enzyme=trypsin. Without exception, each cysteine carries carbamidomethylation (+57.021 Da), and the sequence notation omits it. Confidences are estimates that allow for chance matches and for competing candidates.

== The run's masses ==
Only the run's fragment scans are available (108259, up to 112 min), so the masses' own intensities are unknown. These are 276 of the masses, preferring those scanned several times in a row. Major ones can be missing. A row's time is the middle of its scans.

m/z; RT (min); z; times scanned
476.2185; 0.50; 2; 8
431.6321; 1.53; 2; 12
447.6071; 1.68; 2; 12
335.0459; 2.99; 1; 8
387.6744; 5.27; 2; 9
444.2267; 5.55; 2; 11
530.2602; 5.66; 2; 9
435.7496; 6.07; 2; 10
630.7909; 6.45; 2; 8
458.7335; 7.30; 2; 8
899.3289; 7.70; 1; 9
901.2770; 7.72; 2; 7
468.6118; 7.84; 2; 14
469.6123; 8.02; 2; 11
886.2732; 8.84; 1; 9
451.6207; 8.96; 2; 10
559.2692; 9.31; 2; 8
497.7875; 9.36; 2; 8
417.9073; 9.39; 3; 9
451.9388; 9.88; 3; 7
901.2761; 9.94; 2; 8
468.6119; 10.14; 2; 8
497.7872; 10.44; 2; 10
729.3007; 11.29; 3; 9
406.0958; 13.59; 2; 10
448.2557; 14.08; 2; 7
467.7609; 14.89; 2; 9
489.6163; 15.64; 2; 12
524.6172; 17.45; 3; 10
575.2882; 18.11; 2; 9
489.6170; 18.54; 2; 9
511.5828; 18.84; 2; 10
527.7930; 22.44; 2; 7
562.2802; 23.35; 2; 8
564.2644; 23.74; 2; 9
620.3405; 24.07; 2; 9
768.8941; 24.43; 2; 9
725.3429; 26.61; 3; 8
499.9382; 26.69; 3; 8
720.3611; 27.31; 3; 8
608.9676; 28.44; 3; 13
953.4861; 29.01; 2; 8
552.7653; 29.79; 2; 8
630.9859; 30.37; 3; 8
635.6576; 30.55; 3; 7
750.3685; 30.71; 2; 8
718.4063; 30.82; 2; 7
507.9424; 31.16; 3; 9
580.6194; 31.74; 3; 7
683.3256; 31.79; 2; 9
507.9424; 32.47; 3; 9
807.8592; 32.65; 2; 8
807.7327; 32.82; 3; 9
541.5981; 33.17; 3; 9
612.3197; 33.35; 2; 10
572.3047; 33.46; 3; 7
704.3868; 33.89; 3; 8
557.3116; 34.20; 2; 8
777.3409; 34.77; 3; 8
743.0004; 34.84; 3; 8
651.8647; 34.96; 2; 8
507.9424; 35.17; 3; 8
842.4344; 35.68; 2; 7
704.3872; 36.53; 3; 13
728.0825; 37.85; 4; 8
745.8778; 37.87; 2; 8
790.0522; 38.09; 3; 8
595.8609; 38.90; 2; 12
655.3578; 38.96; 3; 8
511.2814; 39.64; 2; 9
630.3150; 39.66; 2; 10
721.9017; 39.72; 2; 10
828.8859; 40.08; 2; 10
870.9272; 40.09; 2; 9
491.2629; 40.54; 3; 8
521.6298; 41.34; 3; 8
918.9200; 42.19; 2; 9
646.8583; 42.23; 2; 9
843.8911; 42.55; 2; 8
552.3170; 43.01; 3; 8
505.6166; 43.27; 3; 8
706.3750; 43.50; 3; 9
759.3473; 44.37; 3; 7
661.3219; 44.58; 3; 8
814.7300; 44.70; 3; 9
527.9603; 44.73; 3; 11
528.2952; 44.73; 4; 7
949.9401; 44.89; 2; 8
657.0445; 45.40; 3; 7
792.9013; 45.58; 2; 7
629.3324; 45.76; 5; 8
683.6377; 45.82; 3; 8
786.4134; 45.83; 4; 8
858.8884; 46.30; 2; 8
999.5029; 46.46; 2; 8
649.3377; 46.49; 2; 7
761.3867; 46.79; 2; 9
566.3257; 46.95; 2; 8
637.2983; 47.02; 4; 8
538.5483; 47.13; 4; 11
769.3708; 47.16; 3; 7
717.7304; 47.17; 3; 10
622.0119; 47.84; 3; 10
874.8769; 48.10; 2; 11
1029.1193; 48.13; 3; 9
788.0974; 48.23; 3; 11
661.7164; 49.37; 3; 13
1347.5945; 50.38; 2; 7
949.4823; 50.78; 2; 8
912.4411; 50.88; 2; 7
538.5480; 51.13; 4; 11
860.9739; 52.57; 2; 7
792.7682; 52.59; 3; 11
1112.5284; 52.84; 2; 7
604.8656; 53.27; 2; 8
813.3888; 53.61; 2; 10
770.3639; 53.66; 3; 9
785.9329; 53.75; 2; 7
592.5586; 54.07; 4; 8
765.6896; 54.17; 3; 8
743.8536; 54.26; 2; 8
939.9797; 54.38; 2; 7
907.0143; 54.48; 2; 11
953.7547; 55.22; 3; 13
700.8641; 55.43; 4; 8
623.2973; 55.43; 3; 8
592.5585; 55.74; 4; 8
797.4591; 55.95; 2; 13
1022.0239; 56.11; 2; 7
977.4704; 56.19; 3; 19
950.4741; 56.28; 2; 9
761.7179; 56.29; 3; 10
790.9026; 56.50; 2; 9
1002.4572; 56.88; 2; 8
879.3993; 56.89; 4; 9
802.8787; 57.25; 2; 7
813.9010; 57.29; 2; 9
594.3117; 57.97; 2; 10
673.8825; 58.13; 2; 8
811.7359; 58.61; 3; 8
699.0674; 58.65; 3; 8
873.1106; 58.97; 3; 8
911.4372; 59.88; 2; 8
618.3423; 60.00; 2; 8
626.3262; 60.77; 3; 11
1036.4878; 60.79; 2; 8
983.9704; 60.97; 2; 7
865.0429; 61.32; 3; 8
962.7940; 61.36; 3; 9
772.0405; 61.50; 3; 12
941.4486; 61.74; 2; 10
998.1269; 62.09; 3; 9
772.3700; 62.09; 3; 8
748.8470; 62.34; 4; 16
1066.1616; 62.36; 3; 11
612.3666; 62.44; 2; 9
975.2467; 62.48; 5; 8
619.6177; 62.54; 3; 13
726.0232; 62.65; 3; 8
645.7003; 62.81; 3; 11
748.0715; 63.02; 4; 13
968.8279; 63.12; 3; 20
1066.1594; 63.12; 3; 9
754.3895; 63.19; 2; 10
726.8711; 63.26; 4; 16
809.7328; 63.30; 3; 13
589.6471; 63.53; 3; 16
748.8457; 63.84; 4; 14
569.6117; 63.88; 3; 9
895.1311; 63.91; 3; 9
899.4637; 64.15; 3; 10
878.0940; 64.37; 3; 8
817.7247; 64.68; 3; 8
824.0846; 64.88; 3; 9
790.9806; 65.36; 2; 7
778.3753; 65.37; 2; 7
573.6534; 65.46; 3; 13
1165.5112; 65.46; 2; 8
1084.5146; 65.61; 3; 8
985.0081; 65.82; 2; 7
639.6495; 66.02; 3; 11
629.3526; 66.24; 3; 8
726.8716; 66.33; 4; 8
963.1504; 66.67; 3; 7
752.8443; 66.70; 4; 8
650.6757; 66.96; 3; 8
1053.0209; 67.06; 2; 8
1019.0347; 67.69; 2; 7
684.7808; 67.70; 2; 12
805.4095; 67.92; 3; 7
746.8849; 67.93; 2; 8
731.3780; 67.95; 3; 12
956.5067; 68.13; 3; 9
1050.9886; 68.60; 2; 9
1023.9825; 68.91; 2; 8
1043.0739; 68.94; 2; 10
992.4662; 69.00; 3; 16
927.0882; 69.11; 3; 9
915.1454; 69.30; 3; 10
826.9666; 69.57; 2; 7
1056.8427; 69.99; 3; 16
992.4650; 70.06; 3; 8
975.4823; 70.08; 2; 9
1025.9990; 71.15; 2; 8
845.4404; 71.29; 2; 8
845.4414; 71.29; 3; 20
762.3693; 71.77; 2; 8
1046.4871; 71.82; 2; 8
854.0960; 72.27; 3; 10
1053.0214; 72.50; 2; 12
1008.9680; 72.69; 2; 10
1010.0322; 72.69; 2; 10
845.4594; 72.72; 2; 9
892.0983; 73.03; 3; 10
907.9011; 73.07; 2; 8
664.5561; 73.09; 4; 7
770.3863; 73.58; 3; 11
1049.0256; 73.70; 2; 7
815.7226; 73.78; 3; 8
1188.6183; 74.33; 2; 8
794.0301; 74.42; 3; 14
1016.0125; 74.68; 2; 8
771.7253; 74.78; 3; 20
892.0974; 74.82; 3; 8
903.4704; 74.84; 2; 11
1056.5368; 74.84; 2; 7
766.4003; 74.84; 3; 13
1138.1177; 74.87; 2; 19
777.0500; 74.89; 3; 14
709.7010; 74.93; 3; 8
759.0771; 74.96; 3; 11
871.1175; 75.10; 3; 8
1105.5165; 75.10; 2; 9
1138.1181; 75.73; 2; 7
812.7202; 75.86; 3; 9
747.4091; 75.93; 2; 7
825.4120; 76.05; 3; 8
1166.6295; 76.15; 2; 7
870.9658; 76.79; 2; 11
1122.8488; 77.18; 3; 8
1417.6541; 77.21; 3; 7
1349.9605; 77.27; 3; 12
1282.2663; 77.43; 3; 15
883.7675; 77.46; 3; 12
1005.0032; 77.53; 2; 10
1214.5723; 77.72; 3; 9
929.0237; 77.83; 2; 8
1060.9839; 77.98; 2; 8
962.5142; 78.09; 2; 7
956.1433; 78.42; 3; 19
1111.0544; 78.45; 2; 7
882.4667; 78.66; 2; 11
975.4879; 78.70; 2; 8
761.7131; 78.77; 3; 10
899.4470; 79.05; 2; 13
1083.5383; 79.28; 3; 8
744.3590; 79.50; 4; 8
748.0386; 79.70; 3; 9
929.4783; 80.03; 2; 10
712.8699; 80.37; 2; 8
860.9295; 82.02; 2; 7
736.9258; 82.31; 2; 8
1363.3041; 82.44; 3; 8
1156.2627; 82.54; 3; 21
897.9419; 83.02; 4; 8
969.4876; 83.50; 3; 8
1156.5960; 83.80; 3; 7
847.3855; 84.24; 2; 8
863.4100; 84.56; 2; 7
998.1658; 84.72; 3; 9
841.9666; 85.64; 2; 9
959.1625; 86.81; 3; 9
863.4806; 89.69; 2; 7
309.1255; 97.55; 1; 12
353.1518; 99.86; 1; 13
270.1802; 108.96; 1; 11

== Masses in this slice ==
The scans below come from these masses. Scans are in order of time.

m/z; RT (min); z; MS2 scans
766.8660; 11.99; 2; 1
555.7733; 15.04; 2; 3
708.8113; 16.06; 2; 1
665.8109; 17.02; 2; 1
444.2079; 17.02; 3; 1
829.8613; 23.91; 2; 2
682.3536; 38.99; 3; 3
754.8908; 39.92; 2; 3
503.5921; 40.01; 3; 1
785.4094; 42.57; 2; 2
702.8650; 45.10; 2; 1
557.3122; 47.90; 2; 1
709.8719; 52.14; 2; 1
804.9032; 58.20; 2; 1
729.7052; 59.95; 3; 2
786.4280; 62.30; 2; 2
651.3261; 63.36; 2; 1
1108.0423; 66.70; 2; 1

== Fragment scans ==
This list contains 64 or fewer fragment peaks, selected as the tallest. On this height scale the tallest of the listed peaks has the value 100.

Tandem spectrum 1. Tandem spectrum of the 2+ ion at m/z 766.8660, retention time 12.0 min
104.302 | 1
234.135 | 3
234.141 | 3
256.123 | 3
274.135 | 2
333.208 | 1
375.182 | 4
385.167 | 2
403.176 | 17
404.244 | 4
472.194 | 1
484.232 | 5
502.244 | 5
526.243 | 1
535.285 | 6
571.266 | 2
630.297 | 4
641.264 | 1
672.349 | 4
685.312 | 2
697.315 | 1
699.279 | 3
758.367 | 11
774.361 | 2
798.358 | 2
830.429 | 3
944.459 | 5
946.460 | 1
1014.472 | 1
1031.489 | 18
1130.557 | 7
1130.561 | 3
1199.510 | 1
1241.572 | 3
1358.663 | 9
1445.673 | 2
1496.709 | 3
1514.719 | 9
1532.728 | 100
Assigned peaks: y2 234.141, y3 333.208, y4 404.244, y5 535.285, y6 672.349, y8 830.429, y9 944.459, y10 1031.489, y11 1130.561, y12^2 630.297, y13 1358.663, y14 1445.673, b3 274.135, b4 403.176, b5 502.244, b8 774.361, y10-NH3 1014.472, y12-H2O 1241.572, b3-H2O 256.123, b4-H2O 385.167, b5-H2O 484.232, b6-H2O 571.266, b7-H2O 685.312, a4 375.182, precursor-NH3^2 758.367, precursor 1532.728
Potential peptides:
#1 SSVEVSNASHMAVSK: firm

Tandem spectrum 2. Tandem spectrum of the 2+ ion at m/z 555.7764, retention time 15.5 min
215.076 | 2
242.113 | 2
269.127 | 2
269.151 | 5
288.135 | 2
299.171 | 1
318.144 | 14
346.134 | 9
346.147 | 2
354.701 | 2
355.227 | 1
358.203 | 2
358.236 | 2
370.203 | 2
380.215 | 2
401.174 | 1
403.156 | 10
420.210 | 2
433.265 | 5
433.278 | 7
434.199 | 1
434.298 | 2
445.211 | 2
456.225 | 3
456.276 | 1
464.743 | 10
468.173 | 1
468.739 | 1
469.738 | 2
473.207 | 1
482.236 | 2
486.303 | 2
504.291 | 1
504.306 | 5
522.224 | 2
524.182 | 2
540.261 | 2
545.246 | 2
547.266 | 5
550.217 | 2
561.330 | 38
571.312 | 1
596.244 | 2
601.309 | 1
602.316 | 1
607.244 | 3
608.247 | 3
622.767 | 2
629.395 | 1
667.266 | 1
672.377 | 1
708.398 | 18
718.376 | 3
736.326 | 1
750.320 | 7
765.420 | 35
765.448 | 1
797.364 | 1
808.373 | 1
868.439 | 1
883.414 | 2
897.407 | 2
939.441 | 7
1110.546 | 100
Assigned peaks: y4 433.278, y5 504.306, y6 561.330, y7 708.398, y7^2 354.701, y8 765.420, y9^2 464.743, b3 346.134, b4 403.156, b5 550.217, b6 607.244, y3-H2O 358.236, y5-H2O 486.303, y9-NH3^2 456.225, a3 318.144, precursor-NH3^2 547.266, precursor 1110.546, int AGTK 358.203
Potential peptides:
#1 [-17.0265]-QAYGFGAGTKK: firm

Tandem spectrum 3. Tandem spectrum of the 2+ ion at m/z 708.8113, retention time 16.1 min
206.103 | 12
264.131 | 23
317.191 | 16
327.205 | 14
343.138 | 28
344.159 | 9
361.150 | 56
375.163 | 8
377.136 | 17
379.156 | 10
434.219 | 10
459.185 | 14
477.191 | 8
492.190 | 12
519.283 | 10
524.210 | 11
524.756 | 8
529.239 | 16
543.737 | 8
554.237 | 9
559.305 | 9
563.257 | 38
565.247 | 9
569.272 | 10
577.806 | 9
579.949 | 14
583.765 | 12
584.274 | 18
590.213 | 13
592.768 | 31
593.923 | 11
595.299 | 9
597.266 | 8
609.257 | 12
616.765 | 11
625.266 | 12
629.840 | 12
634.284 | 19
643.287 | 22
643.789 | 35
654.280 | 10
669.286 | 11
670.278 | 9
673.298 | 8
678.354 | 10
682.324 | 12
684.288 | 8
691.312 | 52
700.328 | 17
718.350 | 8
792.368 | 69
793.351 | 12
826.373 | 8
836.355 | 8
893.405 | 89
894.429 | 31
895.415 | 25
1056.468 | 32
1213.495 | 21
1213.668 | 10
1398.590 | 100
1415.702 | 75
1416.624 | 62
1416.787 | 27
Assigned peaks: y3 317.191, y5 563.257, y6 691.312, y7 792.368, y8 893.405, y9 1056.468, y10^2 592.768, y11^2 643.287, b3 361.150, b4 524.210, b5 625.266, y6-H2O 673.298, y10-H2O^2 583.765, y11-H2O^2 634.284, b3-H2O 343.138, b7-H2O 836.355, a5 597.266
Potential peptides:
#1 MTQYTTQMDAAR: firm

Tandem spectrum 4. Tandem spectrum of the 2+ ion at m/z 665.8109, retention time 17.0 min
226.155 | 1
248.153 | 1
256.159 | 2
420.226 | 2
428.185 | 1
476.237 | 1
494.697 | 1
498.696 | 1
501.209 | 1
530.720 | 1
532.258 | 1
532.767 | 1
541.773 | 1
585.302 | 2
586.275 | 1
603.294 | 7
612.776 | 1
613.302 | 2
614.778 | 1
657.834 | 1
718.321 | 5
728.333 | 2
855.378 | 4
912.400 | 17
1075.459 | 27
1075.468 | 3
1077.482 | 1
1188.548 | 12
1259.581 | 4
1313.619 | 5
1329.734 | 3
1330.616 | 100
Assigned peaks: y4 532.258, y5 603.294, y6 718.321, y7 855.378, y8 912.400, y9 1075.468, y10 1188.548, y11 1259.581, b6 613.302, b7 728.333, precursor 1330.616
Potential peptides:
#1 AAIYGHDANWGR: firm

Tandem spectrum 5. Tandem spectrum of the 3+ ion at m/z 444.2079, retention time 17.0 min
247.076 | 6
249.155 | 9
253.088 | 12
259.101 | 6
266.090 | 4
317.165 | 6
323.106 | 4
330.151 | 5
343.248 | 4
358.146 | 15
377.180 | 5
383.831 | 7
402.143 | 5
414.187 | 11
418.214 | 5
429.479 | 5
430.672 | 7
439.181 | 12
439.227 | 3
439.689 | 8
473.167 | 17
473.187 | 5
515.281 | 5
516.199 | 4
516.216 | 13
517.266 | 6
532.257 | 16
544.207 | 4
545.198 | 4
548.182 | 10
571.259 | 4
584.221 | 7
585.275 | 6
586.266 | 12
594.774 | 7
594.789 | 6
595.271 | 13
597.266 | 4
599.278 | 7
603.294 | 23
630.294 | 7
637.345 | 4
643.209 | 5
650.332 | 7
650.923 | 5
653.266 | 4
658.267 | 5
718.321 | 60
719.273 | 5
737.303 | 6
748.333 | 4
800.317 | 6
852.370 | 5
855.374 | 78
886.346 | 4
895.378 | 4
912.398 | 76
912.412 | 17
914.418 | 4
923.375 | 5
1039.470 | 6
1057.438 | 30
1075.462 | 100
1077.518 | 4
The same neutral mass as scan 4, in a different charge state and at about the same time. The peaks in common include that scan's y4, y5, y6, y7, y8 and y9.
Assigned peaks: y3 418.214, y4 532.257, y5 603.294, y6 718.321, y7 855.374, y8 912.398, y9 1075.462, y10^2 594.774, y11^2 630.294, y5-NH3 586.266, y8-NH3 895.378, y9-H2O 1057.438, int YGH 358.146
Potential peptides:
#1 AAIYGHDANWGR: firm

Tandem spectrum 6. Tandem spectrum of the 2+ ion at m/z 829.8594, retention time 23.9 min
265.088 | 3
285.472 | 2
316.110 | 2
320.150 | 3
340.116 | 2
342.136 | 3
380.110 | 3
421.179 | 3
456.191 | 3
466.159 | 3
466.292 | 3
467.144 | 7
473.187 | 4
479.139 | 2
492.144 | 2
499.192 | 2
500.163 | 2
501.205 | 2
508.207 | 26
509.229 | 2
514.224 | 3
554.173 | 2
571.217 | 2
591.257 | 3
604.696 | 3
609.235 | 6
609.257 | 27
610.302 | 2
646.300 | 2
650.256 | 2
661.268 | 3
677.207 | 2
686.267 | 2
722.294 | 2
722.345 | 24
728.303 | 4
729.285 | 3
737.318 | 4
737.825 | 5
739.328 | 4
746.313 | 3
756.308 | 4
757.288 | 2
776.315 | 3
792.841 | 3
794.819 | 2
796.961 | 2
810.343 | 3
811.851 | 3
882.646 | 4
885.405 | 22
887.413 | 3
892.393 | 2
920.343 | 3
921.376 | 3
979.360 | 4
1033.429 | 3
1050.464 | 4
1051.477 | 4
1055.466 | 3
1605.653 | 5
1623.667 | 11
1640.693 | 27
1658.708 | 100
Assigned peaks: y3 421.179, y4 508.207, y5 609.257, y6 722.345, y7 885.405, y13^2 737.318, b6 501.205, b10 1050.464, y5-H2O 591.257, y13-H2O^2 728.303, b4-NH3 340.116, b7-NH3 571.217, b8-H2O 756.308, b8-NH3 757.288, b9-NH3 920.343, b10-NH3 1033.429, precursor 1658.708, y13^2 13C 737.825
Potential peptides:
#1 ANNGGSSWYITSNCK: good

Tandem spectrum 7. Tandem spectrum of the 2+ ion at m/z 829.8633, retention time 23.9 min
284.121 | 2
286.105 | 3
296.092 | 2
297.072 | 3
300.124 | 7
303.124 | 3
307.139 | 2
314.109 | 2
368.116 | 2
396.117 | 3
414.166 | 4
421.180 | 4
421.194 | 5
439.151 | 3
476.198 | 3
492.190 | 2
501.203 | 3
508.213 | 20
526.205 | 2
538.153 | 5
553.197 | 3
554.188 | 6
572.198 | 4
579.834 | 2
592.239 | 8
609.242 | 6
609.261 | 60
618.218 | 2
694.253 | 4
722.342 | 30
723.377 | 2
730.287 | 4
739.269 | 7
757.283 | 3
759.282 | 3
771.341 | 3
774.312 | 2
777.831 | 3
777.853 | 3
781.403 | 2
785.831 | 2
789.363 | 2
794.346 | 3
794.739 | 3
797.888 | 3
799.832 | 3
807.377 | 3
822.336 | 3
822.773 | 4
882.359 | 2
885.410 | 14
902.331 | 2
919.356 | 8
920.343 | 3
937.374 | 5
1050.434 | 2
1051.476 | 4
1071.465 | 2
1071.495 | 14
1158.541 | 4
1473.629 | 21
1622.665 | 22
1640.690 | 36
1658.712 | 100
Same precursor as scan 6 and at about the same time. Shared peaks include that scan's b6, y3, y4, y5, y6 and y7.
Assigned peaks: y2 307.139, y3 421.180, y4 508.213, y5 609.261, y6 722.342, y7 885.410, y8 1071.495, y9 1158.541, y13 1473.629, y14^2 794.346, b3 300.124, b5 414.166, b6 501.203, b8 774.312, b9 937.374, y5-NH3 592.239, y14-NH3^2 785.831, b8-NH3 757.283, b9-H2O 919.356, b9-NH3 920.343, precursor 1658.712
Potential peptides:
#1 ANNGGSSWYITSNCK: firm

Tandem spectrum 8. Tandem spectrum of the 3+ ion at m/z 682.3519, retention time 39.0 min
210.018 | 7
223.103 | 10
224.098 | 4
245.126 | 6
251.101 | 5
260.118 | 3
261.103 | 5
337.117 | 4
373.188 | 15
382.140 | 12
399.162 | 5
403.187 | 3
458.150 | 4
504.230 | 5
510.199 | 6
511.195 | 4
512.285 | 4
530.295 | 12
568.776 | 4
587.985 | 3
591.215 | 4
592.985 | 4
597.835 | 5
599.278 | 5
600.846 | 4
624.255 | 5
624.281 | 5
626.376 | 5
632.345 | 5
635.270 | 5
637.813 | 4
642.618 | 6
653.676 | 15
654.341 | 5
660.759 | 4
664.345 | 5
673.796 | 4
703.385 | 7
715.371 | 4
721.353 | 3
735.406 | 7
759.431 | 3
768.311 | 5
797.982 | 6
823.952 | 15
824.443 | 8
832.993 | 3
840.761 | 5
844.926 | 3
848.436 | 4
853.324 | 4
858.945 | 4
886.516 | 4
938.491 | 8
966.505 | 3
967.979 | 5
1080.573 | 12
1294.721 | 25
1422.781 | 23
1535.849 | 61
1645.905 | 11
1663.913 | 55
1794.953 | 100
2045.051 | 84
Assigned peaks: y4 530.295, y7 886.516, y8^2 512.285, y9 1080.573, y11 1294.721, y12 1422.781, y13 1535.849, y14 1663.913, y15 1794.953, b2 251.101, b3 382.140, b4 510.199, y12-NH3^2 703.385, y13-H2O^2 759.431, y14-H2O 1645.905, y14-NH3^2 823.952, a2 223.103, precursor 2045.051, int MQI 373.188
Potential peptides:
#1 SYMQIQTIGHDKLNQLR: firm

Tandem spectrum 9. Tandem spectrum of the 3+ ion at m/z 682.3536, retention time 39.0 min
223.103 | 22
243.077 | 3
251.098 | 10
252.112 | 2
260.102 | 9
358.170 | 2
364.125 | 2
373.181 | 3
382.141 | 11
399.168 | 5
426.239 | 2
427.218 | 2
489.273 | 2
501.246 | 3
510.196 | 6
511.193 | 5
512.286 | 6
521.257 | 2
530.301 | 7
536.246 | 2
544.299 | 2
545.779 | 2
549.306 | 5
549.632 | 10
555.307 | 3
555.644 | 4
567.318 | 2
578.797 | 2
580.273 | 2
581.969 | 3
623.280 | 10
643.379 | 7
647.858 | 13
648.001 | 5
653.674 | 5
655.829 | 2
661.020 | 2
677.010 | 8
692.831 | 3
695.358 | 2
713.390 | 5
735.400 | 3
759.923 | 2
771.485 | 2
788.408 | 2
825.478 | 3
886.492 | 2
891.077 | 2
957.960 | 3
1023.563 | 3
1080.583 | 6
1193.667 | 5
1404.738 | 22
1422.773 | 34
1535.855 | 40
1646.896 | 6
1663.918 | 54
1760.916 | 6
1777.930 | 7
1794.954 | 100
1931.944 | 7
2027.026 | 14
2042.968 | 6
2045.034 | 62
Same precursor as scan 8 and at about the same time. Shared peaks include scan 8's b4, y4, y8^2, y9, y12, y13, y14 and y15.
Assigned peaks: y4 530.301, y5 643.379, y6 771.485, y8 1023.563, y8^2 512.286, y9 1080.583, y10 1193.667, y11^2 647.858, y12 1422.773, y13 1535.855, y14 1663.918, y14^3 555.307, y15 1794.954, b2 251.098, b3 382.141, b4 510.196, b5 623.280, b10^2 580.273, y13-NH3^2 759.923, y14-NH3 1646.896, y15-NH3 1777.930, b12-H2O^2 692.831, precursor 2045.034, int MQIQ 501.246, int YMQI 536.246, y14^3 13C 555.644
Potential peptides:
#1 SYMQIQTIGHDKLNQLR: firm

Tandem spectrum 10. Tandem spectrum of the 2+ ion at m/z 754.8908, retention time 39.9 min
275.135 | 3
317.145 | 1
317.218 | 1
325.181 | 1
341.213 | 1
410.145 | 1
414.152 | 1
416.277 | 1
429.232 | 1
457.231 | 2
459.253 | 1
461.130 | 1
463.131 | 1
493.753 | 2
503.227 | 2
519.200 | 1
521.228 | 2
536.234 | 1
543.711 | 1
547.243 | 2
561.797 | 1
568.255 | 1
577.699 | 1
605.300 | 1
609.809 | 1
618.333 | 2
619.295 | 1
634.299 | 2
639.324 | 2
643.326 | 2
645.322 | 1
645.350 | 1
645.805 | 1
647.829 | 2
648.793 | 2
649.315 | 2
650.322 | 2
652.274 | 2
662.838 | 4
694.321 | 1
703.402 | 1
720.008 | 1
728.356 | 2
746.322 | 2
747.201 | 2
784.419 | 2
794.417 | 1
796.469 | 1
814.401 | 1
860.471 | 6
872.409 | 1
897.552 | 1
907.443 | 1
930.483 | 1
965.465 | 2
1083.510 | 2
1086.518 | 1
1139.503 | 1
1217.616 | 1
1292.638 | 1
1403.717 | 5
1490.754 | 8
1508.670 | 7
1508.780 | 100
Assigned peaks: y3 317.218, y8 860.471, y11 1217.616, b4 536.234, b5 649.315, y6-NH3 643.326, b2-NH3 275.135, b4-NH3 519.200, precursor 1508.780
Potential peptides:
#1 KYDEISIDEVVAK: good

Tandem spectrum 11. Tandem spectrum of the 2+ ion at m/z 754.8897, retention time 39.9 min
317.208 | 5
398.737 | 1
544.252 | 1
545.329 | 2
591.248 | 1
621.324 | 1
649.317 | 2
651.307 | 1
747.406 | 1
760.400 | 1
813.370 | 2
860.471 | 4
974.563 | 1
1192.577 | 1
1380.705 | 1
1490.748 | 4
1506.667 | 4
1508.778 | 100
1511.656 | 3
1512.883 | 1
Assigned peaks: y5 545.329, y8 860.471, y12 1380.705, b5 649.317, b10 1192.577, a5 621.324, precursor 1508.778
Potential peptides:
#1 KYDEISIDEVVAK: good

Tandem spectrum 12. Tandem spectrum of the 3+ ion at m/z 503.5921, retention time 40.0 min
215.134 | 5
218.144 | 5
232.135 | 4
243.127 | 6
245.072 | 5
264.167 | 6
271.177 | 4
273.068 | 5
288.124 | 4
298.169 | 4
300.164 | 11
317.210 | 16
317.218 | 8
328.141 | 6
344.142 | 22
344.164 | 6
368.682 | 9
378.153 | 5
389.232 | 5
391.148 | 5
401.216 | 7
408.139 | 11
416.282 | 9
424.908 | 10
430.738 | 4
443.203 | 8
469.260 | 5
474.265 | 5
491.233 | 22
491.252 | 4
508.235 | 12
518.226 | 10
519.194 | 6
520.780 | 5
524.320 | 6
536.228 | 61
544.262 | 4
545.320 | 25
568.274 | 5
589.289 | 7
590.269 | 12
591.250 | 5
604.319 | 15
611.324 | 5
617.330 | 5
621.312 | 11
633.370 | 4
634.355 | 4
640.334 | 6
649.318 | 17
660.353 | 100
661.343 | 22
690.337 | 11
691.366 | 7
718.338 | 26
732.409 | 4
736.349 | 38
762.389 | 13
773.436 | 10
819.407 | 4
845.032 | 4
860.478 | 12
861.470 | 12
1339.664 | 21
Same neutral mass as scan 11, in a different charge state and at about the same time. Shared peaks include that scan's b5, y5 and y8.
Assigned peaks: y3 317.218, y4 416.282, y5 545.320, y6 660.353, y7 773.436, y8 860.478, y8^2 430.738, b4 536.228, b5 649.318, b6 736.349, b6^2 368.682, b4-H2O 518.226, b6-H2O 718.338, a2 264.167, a4 508.235, int DEV 344.142, int YDE 408.139
Potential peptides:
#1 KYDEISIDEVVAK: firm
Probable second peptide in the scan: KLYETLTGIQMGR [z=3] - y4 491.233, y5 604.319, y6 661.343, y7 762.389

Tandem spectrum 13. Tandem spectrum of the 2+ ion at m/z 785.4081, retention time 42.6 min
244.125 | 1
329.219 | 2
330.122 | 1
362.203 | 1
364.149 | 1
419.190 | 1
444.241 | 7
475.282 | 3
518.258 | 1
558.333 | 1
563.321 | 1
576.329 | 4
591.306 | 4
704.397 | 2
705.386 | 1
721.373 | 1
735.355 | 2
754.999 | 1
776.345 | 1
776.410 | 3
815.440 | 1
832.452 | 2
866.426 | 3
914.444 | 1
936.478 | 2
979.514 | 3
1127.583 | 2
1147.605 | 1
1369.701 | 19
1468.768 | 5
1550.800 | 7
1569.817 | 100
Assigned peaks: y3 362.203, y4 475.282, y5 576.329, y6 704.397, y7 832.452, y8 979.514, y11 1369.701, y12 1468.768, b3 329.219, b4 444.241, b5 591.306, b7 866.426, y5-H2O 558.333, y7-NH3 815.440, precursor-H2O^2 776.410, precursor 1569.817
Potential peptides:
#1 TVKDFFQQTLSQK: firm

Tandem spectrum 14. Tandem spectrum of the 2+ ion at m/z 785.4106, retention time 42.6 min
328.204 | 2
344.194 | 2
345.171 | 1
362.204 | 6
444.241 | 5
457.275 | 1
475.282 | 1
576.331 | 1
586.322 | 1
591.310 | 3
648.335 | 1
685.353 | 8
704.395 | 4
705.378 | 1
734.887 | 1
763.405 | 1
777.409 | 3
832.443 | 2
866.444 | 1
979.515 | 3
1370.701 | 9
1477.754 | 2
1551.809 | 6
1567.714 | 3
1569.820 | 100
Same precursor as scan 13 and at about the same time. Recurring here: that scan's b5, b7, y3, y4, y5, y6, y7 and y8.
Assigned peaks: y3 362.204, y4 475.282, y5 576.331, y6 704.395, y7 832.443, y8 979.515, y11^2 685.353, y12^2 734.887, b4 444.241, b5 591.310, b7 866.444, b11^2 648.335, y3-H2O 344.194, y3-NH3 345.171, y4-H2O 457.275, precursor 1569.820
Potential peptides:
#1 TVKDFFQQTLSQK: firm

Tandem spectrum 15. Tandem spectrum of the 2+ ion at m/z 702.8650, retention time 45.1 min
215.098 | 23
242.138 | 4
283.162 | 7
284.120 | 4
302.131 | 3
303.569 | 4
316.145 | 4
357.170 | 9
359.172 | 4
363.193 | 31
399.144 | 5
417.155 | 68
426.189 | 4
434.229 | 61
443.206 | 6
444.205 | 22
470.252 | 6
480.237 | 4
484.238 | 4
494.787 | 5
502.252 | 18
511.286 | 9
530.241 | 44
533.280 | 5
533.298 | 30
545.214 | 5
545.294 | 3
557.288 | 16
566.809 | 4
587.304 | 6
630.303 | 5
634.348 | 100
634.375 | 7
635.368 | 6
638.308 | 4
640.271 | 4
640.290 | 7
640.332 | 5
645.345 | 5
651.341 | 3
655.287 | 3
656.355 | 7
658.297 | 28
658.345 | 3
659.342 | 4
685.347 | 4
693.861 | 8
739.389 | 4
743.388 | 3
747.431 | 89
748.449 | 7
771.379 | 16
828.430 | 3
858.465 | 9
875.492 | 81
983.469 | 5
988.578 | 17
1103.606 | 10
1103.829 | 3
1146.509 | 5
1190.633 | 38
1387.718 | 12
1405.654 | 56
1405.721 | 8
Assigned peaks: y3 363.193, y4 434.229, y5 533.298, y6 634.348, y7 747.431, y8 875.492, y9 988.578, y9^2 494.787, y10 1103.606, y11 1190.633, y12^2 645.345, b2 215.098, b3 302.131, b4 417.155, b5 530.241, b6 658.297, b7 771.379, y8-NH3 858.465, y11-NH3^2 587.304, b3-H2O 284.120, b4-H2O 399.144, b6-H2O 640.290, a6 630.303, a7 743.388, precursor-H2O^2 693.861, int SDL 316.145, int DLQ 357.170, int SDLQ 444.205, int DLQL 470.252
Potential peptides:
#1 DVSDLQLTVASTR: firm

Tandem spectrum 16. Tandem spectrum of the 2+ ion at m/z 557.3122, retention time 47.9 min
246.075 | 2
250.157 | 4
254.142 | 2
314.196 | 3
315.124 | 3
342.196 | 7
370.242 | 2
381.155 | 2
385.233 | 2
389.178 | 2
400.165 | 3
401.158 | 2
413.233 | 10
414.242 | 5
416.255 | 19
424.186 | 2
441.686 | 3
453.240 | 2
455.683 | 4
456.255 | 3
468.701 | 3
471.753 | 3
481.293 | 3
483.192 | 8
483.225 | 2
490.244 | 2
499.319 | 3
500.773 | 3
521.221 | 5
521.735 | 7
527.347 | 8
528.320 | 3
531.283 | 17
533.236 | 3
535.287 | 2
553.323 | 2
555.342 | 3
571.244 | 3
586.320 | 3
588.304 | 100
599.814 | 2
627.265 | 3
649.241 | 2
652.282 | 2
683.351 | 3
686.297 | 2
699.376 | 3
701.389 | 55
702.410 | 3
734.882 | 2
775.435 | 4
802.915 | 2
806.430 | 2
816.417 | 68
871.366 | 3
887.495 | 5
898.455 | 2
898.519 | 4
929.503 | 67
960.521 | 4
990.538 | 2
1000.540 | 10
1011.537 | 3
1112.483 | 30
Assigned peaks: y4 416.255, y5 531.283, y6 588.304, y7 701.389, y8 816.417, y9 929.503, y10 1000.540, y10^2 500.773, b4 413.233, y7-H2O^2 342.196, y9-H2O^2 456.255
Potential peptides:
#1 LALDLGDAAVR: firm

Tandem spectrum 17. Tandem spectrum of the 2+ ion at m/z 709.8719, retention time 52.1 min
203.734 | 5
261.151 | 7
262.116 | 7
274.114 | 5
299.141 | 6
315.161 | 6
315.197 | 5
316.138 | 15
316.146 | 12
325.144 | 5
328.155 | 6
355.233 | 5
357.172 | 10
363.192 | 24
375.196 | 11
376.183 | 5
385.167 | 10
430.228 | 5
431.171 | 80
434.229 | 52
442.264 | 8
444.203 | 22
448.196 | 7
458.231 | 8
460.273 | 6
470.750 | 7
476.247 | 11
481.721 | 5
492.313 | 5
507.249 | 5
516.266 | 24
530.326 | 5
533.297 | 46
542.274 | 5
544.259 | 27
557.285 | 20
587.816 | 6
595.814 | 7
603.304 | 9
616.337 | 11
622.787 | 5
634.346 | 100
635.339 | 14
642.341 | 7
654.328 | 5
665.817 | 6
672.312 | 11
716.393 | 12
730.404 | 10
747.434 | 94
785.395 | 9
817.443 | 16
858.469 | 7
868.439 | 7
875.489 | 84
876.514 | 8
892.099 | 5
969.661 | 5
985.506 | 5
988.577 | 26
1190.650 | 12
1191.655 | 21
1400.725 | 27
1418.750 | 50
Assigned peaks: none made
Potential peptides: unknown

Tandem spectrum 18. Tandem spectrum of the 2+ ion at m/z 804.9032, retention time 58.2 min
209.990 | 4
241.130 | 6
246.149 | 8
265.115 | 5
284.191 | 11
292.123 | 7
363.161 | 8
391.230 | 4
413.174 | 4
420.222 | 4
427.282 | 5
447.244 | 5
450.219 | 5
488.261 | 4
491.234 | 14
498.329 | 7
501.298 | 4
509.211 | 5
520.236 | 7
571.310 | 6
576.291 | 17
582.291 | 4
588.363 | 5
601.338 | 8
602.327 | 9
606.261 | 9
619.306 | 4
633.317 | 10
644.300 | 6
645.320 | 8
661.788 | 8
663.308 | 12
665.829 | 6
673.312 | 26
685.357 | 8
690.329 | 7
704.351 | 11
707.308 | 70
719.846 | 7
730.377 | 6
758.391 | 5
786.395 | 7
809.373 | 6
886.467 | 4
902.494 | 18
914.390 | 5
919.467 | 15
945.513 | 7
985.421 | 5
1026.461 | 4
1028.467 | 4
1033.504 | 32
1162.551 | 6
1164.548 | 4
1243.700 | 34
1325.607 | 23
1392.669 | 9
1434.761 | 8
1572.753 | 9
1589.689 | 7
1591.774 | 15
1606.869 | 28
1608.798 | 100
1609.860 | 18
Assigned peaks: y4 491.234, y5 606.261, y6 707.308, y8 919.467, y9 1033.504, y10 1162.551, y11 1325.607, y11^2 663.308, y12^2 719.846, b3 284.191, b5 576.291, b8 902.494, b6-NH3 673.312, b7-NH3 786.395, precursor 1608.798, int IYEN 520.236
Potential peptides:
#1 LGIYENLVTDNMAR: firm

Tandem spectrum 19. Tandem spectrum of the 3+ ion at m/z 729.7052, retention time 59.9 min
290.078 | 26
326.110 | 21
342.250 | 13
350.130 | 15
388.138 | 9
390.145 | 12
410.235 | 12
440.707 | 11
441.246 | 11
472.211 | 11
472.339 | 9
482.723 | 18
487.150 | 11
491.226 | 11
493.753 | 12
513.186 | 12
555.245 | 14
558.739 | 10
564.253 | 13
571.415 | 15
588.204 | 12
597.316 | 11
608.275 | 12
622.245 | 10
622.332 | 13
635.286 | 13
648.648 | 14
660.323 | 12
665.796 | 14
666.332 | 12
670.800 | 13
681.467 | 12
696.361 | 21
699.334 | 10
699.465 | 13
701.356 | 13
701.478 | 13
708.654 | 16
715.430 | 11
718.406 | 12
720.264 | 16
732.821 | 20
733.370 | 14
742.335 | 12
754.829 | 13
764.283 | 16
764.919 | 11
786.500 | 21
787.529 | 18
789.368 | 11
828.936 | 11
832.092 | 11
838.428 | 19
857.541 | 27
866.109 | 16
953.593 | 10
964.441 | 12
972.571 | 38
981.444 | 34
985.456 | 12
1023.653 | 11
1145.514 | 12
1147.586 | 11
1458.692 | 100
Assigned peaks: y4 472.339, y5 571.415, y6 699.465, y7 786.500, y8 857.541, y9 972.571, b8^2 440.707, b9 981.444, b9^2 491.226, b11^2 608.275, b12^2 665.796, b9-NH3 964.441, b9-NH3^2 482.723, b10-NH3^2 564.253, int YAD 350.130
Potential peptides:
#1 KSSVDFTDTYADASQVIIVK: good

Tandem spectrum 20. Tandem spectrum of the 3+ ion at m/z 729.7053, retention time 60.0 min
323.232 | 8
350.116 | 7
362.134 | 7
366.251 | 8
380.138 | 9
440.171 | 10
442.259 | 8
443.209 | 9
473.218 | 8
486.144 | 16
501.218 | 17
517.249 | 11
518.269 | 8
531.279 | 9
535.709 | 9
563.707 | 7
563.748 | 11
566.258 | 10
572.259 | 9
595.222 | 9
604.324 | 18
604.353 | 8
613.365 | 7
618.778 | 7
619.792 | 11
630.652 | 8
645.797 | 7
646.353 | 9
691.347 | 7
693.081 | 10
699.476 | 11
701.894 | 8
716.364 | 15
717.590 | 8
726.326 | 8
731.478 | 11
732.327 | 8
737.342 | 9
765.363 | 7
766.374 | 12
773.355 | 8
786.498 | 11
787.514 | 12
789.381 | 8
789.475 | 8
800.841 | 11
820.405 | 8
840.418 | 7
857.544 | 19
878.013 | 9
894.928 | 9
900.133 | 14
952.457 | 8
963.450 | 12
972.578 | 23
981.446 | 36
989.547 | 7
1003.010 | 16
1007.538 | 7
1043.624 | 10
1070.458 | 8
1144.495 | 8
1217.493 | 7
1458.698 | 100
The same precursor as scan 19 and at about the same time. Shared peaks include scan 19's b9, y6, y7, y8 and y9.
Assigned peaks: y6 699.476, y7 786.498, y8 857.544, y9 972.578, y10 1043.624, b7 765.363, b9 981.446, b10 1144.495, b9-H2O 963.450, b10-H2O^2 563.748
Potential peptides:
#1 KSSVDFTDTYADASQVIIVK: good

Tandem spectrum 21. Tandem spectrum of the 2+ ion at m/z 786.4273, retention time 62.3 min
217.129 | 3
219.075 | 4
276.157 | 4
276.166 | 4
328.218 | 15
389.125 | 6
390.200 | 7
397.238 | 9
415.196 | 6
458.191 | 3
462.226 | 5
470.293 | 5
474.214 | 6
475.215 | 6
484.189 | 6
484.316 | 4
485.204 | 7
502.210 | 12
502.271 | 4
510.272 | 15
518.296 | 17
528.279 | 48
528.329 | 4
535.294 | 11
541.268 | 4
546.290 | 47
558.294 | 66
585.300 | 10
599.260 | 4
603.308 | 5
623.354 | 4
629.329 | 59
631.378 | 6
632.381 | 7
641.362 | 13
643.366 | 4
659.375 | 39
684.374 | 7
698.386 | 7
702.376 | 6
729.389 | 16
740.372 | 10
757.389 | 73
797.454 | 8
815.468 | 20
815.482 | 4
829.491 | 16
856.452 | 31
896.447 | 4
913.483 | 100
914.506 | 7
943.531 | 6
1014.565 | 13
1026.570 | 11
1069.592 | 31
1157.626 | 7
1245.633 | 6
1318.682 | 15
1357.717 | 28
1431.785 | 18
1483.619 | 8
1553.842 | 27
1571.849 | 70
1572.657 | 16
Assigned peaks: y2 276.166, y3 390.200, y5 558.294, y6 629.329, y7 757.389, y8 856.452, y9 913.483, y10 1026.570, y11 1157.626, y13 1357.717, b3 328.218, b5 546.290, b6 659.375, b8 815.468, b9 943.531, b10 1014.565, y5-NH3 541.268, y7-NH3 740.372, y9-NH3 896.447, b4-H2O 397.238, b5-H2O 528.279, b6-H2O 641.362, b7-H2O 698.386, b8-H2O 797.454, a5 518.296, a6 631.378, precursor 1571.849
Potential peptides:
#1 TLLSMIGVQAPANTR: firm

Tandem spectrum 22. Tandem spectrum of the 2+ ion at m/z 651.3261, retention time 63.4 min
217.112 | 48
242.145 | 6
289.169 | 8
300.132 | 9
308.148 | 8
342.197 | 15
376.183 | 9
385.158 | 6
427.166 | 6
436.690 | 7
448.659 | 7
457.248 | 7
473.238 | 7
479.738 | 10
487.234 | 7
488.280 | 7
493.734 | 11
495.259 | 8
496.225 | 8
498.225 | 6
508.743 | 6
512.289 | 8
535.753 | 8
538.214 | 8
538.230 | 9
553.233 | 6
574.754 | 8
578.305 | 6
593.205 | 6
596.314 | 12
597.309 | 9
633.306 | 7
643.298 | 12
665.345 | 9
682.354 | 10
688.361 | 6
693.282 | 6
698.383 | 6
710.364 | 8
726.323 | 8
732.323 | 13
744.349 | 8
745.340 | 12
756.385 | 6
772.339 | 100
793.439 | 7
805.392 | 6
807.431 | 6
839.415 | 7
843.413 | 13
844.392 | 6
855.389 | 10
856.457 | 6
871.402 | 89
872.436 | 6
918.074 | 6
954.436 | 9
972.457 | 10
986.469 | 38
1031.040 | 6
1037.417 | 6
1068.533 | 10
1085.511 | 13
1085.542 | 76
Assigned peaks: none made
Potential peptides: unassigned

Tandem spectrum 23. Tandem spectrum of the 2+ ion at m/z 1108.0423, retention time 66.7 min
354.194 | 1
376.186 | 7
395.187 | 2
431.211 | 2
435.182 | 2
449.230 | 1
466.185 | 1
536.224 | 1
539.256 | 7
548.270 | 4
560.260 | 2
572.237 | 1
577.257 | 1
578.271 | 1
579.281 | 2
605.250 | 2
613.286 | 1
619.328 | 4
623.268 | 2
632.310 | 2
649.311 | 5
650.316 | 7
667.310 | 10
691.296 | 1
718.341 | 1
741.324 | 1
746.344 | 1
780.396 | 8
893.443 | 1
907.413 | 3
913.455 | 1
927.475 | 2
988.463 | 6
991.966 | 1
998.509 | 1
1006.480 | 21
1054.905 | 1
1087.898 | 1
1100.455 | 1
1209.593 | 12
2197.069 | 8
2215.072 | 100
Assigned peaks: y5 539.256, y6 667.310, y7 780.396, y8 927.475, y9 998.509, y11 1209.593, b4 431.211, b5 578.271, b6 649.311, b9 907.413, b10 1006.480, y10-NH3^2 548.270, y19-H2O^2 991.966, b7-H2O 718.341, b10-H2O 988.463, precursor 2215.072
Potential peptides:
#1 LTTDFASGNVPNAFLQYGGSR: firm

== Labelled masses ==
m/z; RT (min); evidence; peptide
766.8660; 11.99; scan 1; SSVEVSNASHMAVSK
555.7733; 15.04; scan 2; [-17.0265]-QAYGFGAGTKK
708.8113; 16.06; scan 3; MTQYTTQMDAAR
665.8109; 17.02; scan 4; AAIYGHDANWGR
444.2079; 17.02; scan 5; AAIYGHDANWGR
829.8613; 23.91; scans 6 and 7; ANNGGSSWYITSNCK
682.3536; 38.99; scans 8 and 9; SYMQIQTIGHDKLNQLR
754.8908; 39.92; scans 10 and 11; KYDEISIDEVVAK
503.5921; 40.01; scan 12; KYDEISIDEVVAK
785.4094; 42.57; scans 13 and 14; TVKDFFQQTLSQK
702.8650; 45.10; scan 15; DVSDLQLTVASTR
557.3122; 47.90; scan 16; LALDLGDAAVR
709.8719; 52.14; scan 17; unlabelled
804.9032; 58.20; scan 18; LGIYENLVTDNMAR
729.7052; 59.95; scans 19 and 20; KSSVDFTDTYADASQVIIVK
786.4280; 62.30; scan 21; TLLSMIGVQAPANTR
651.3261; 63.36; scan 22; unlabelled
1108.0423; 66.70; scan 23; LTTDFASGNVPNAFLQYGGSR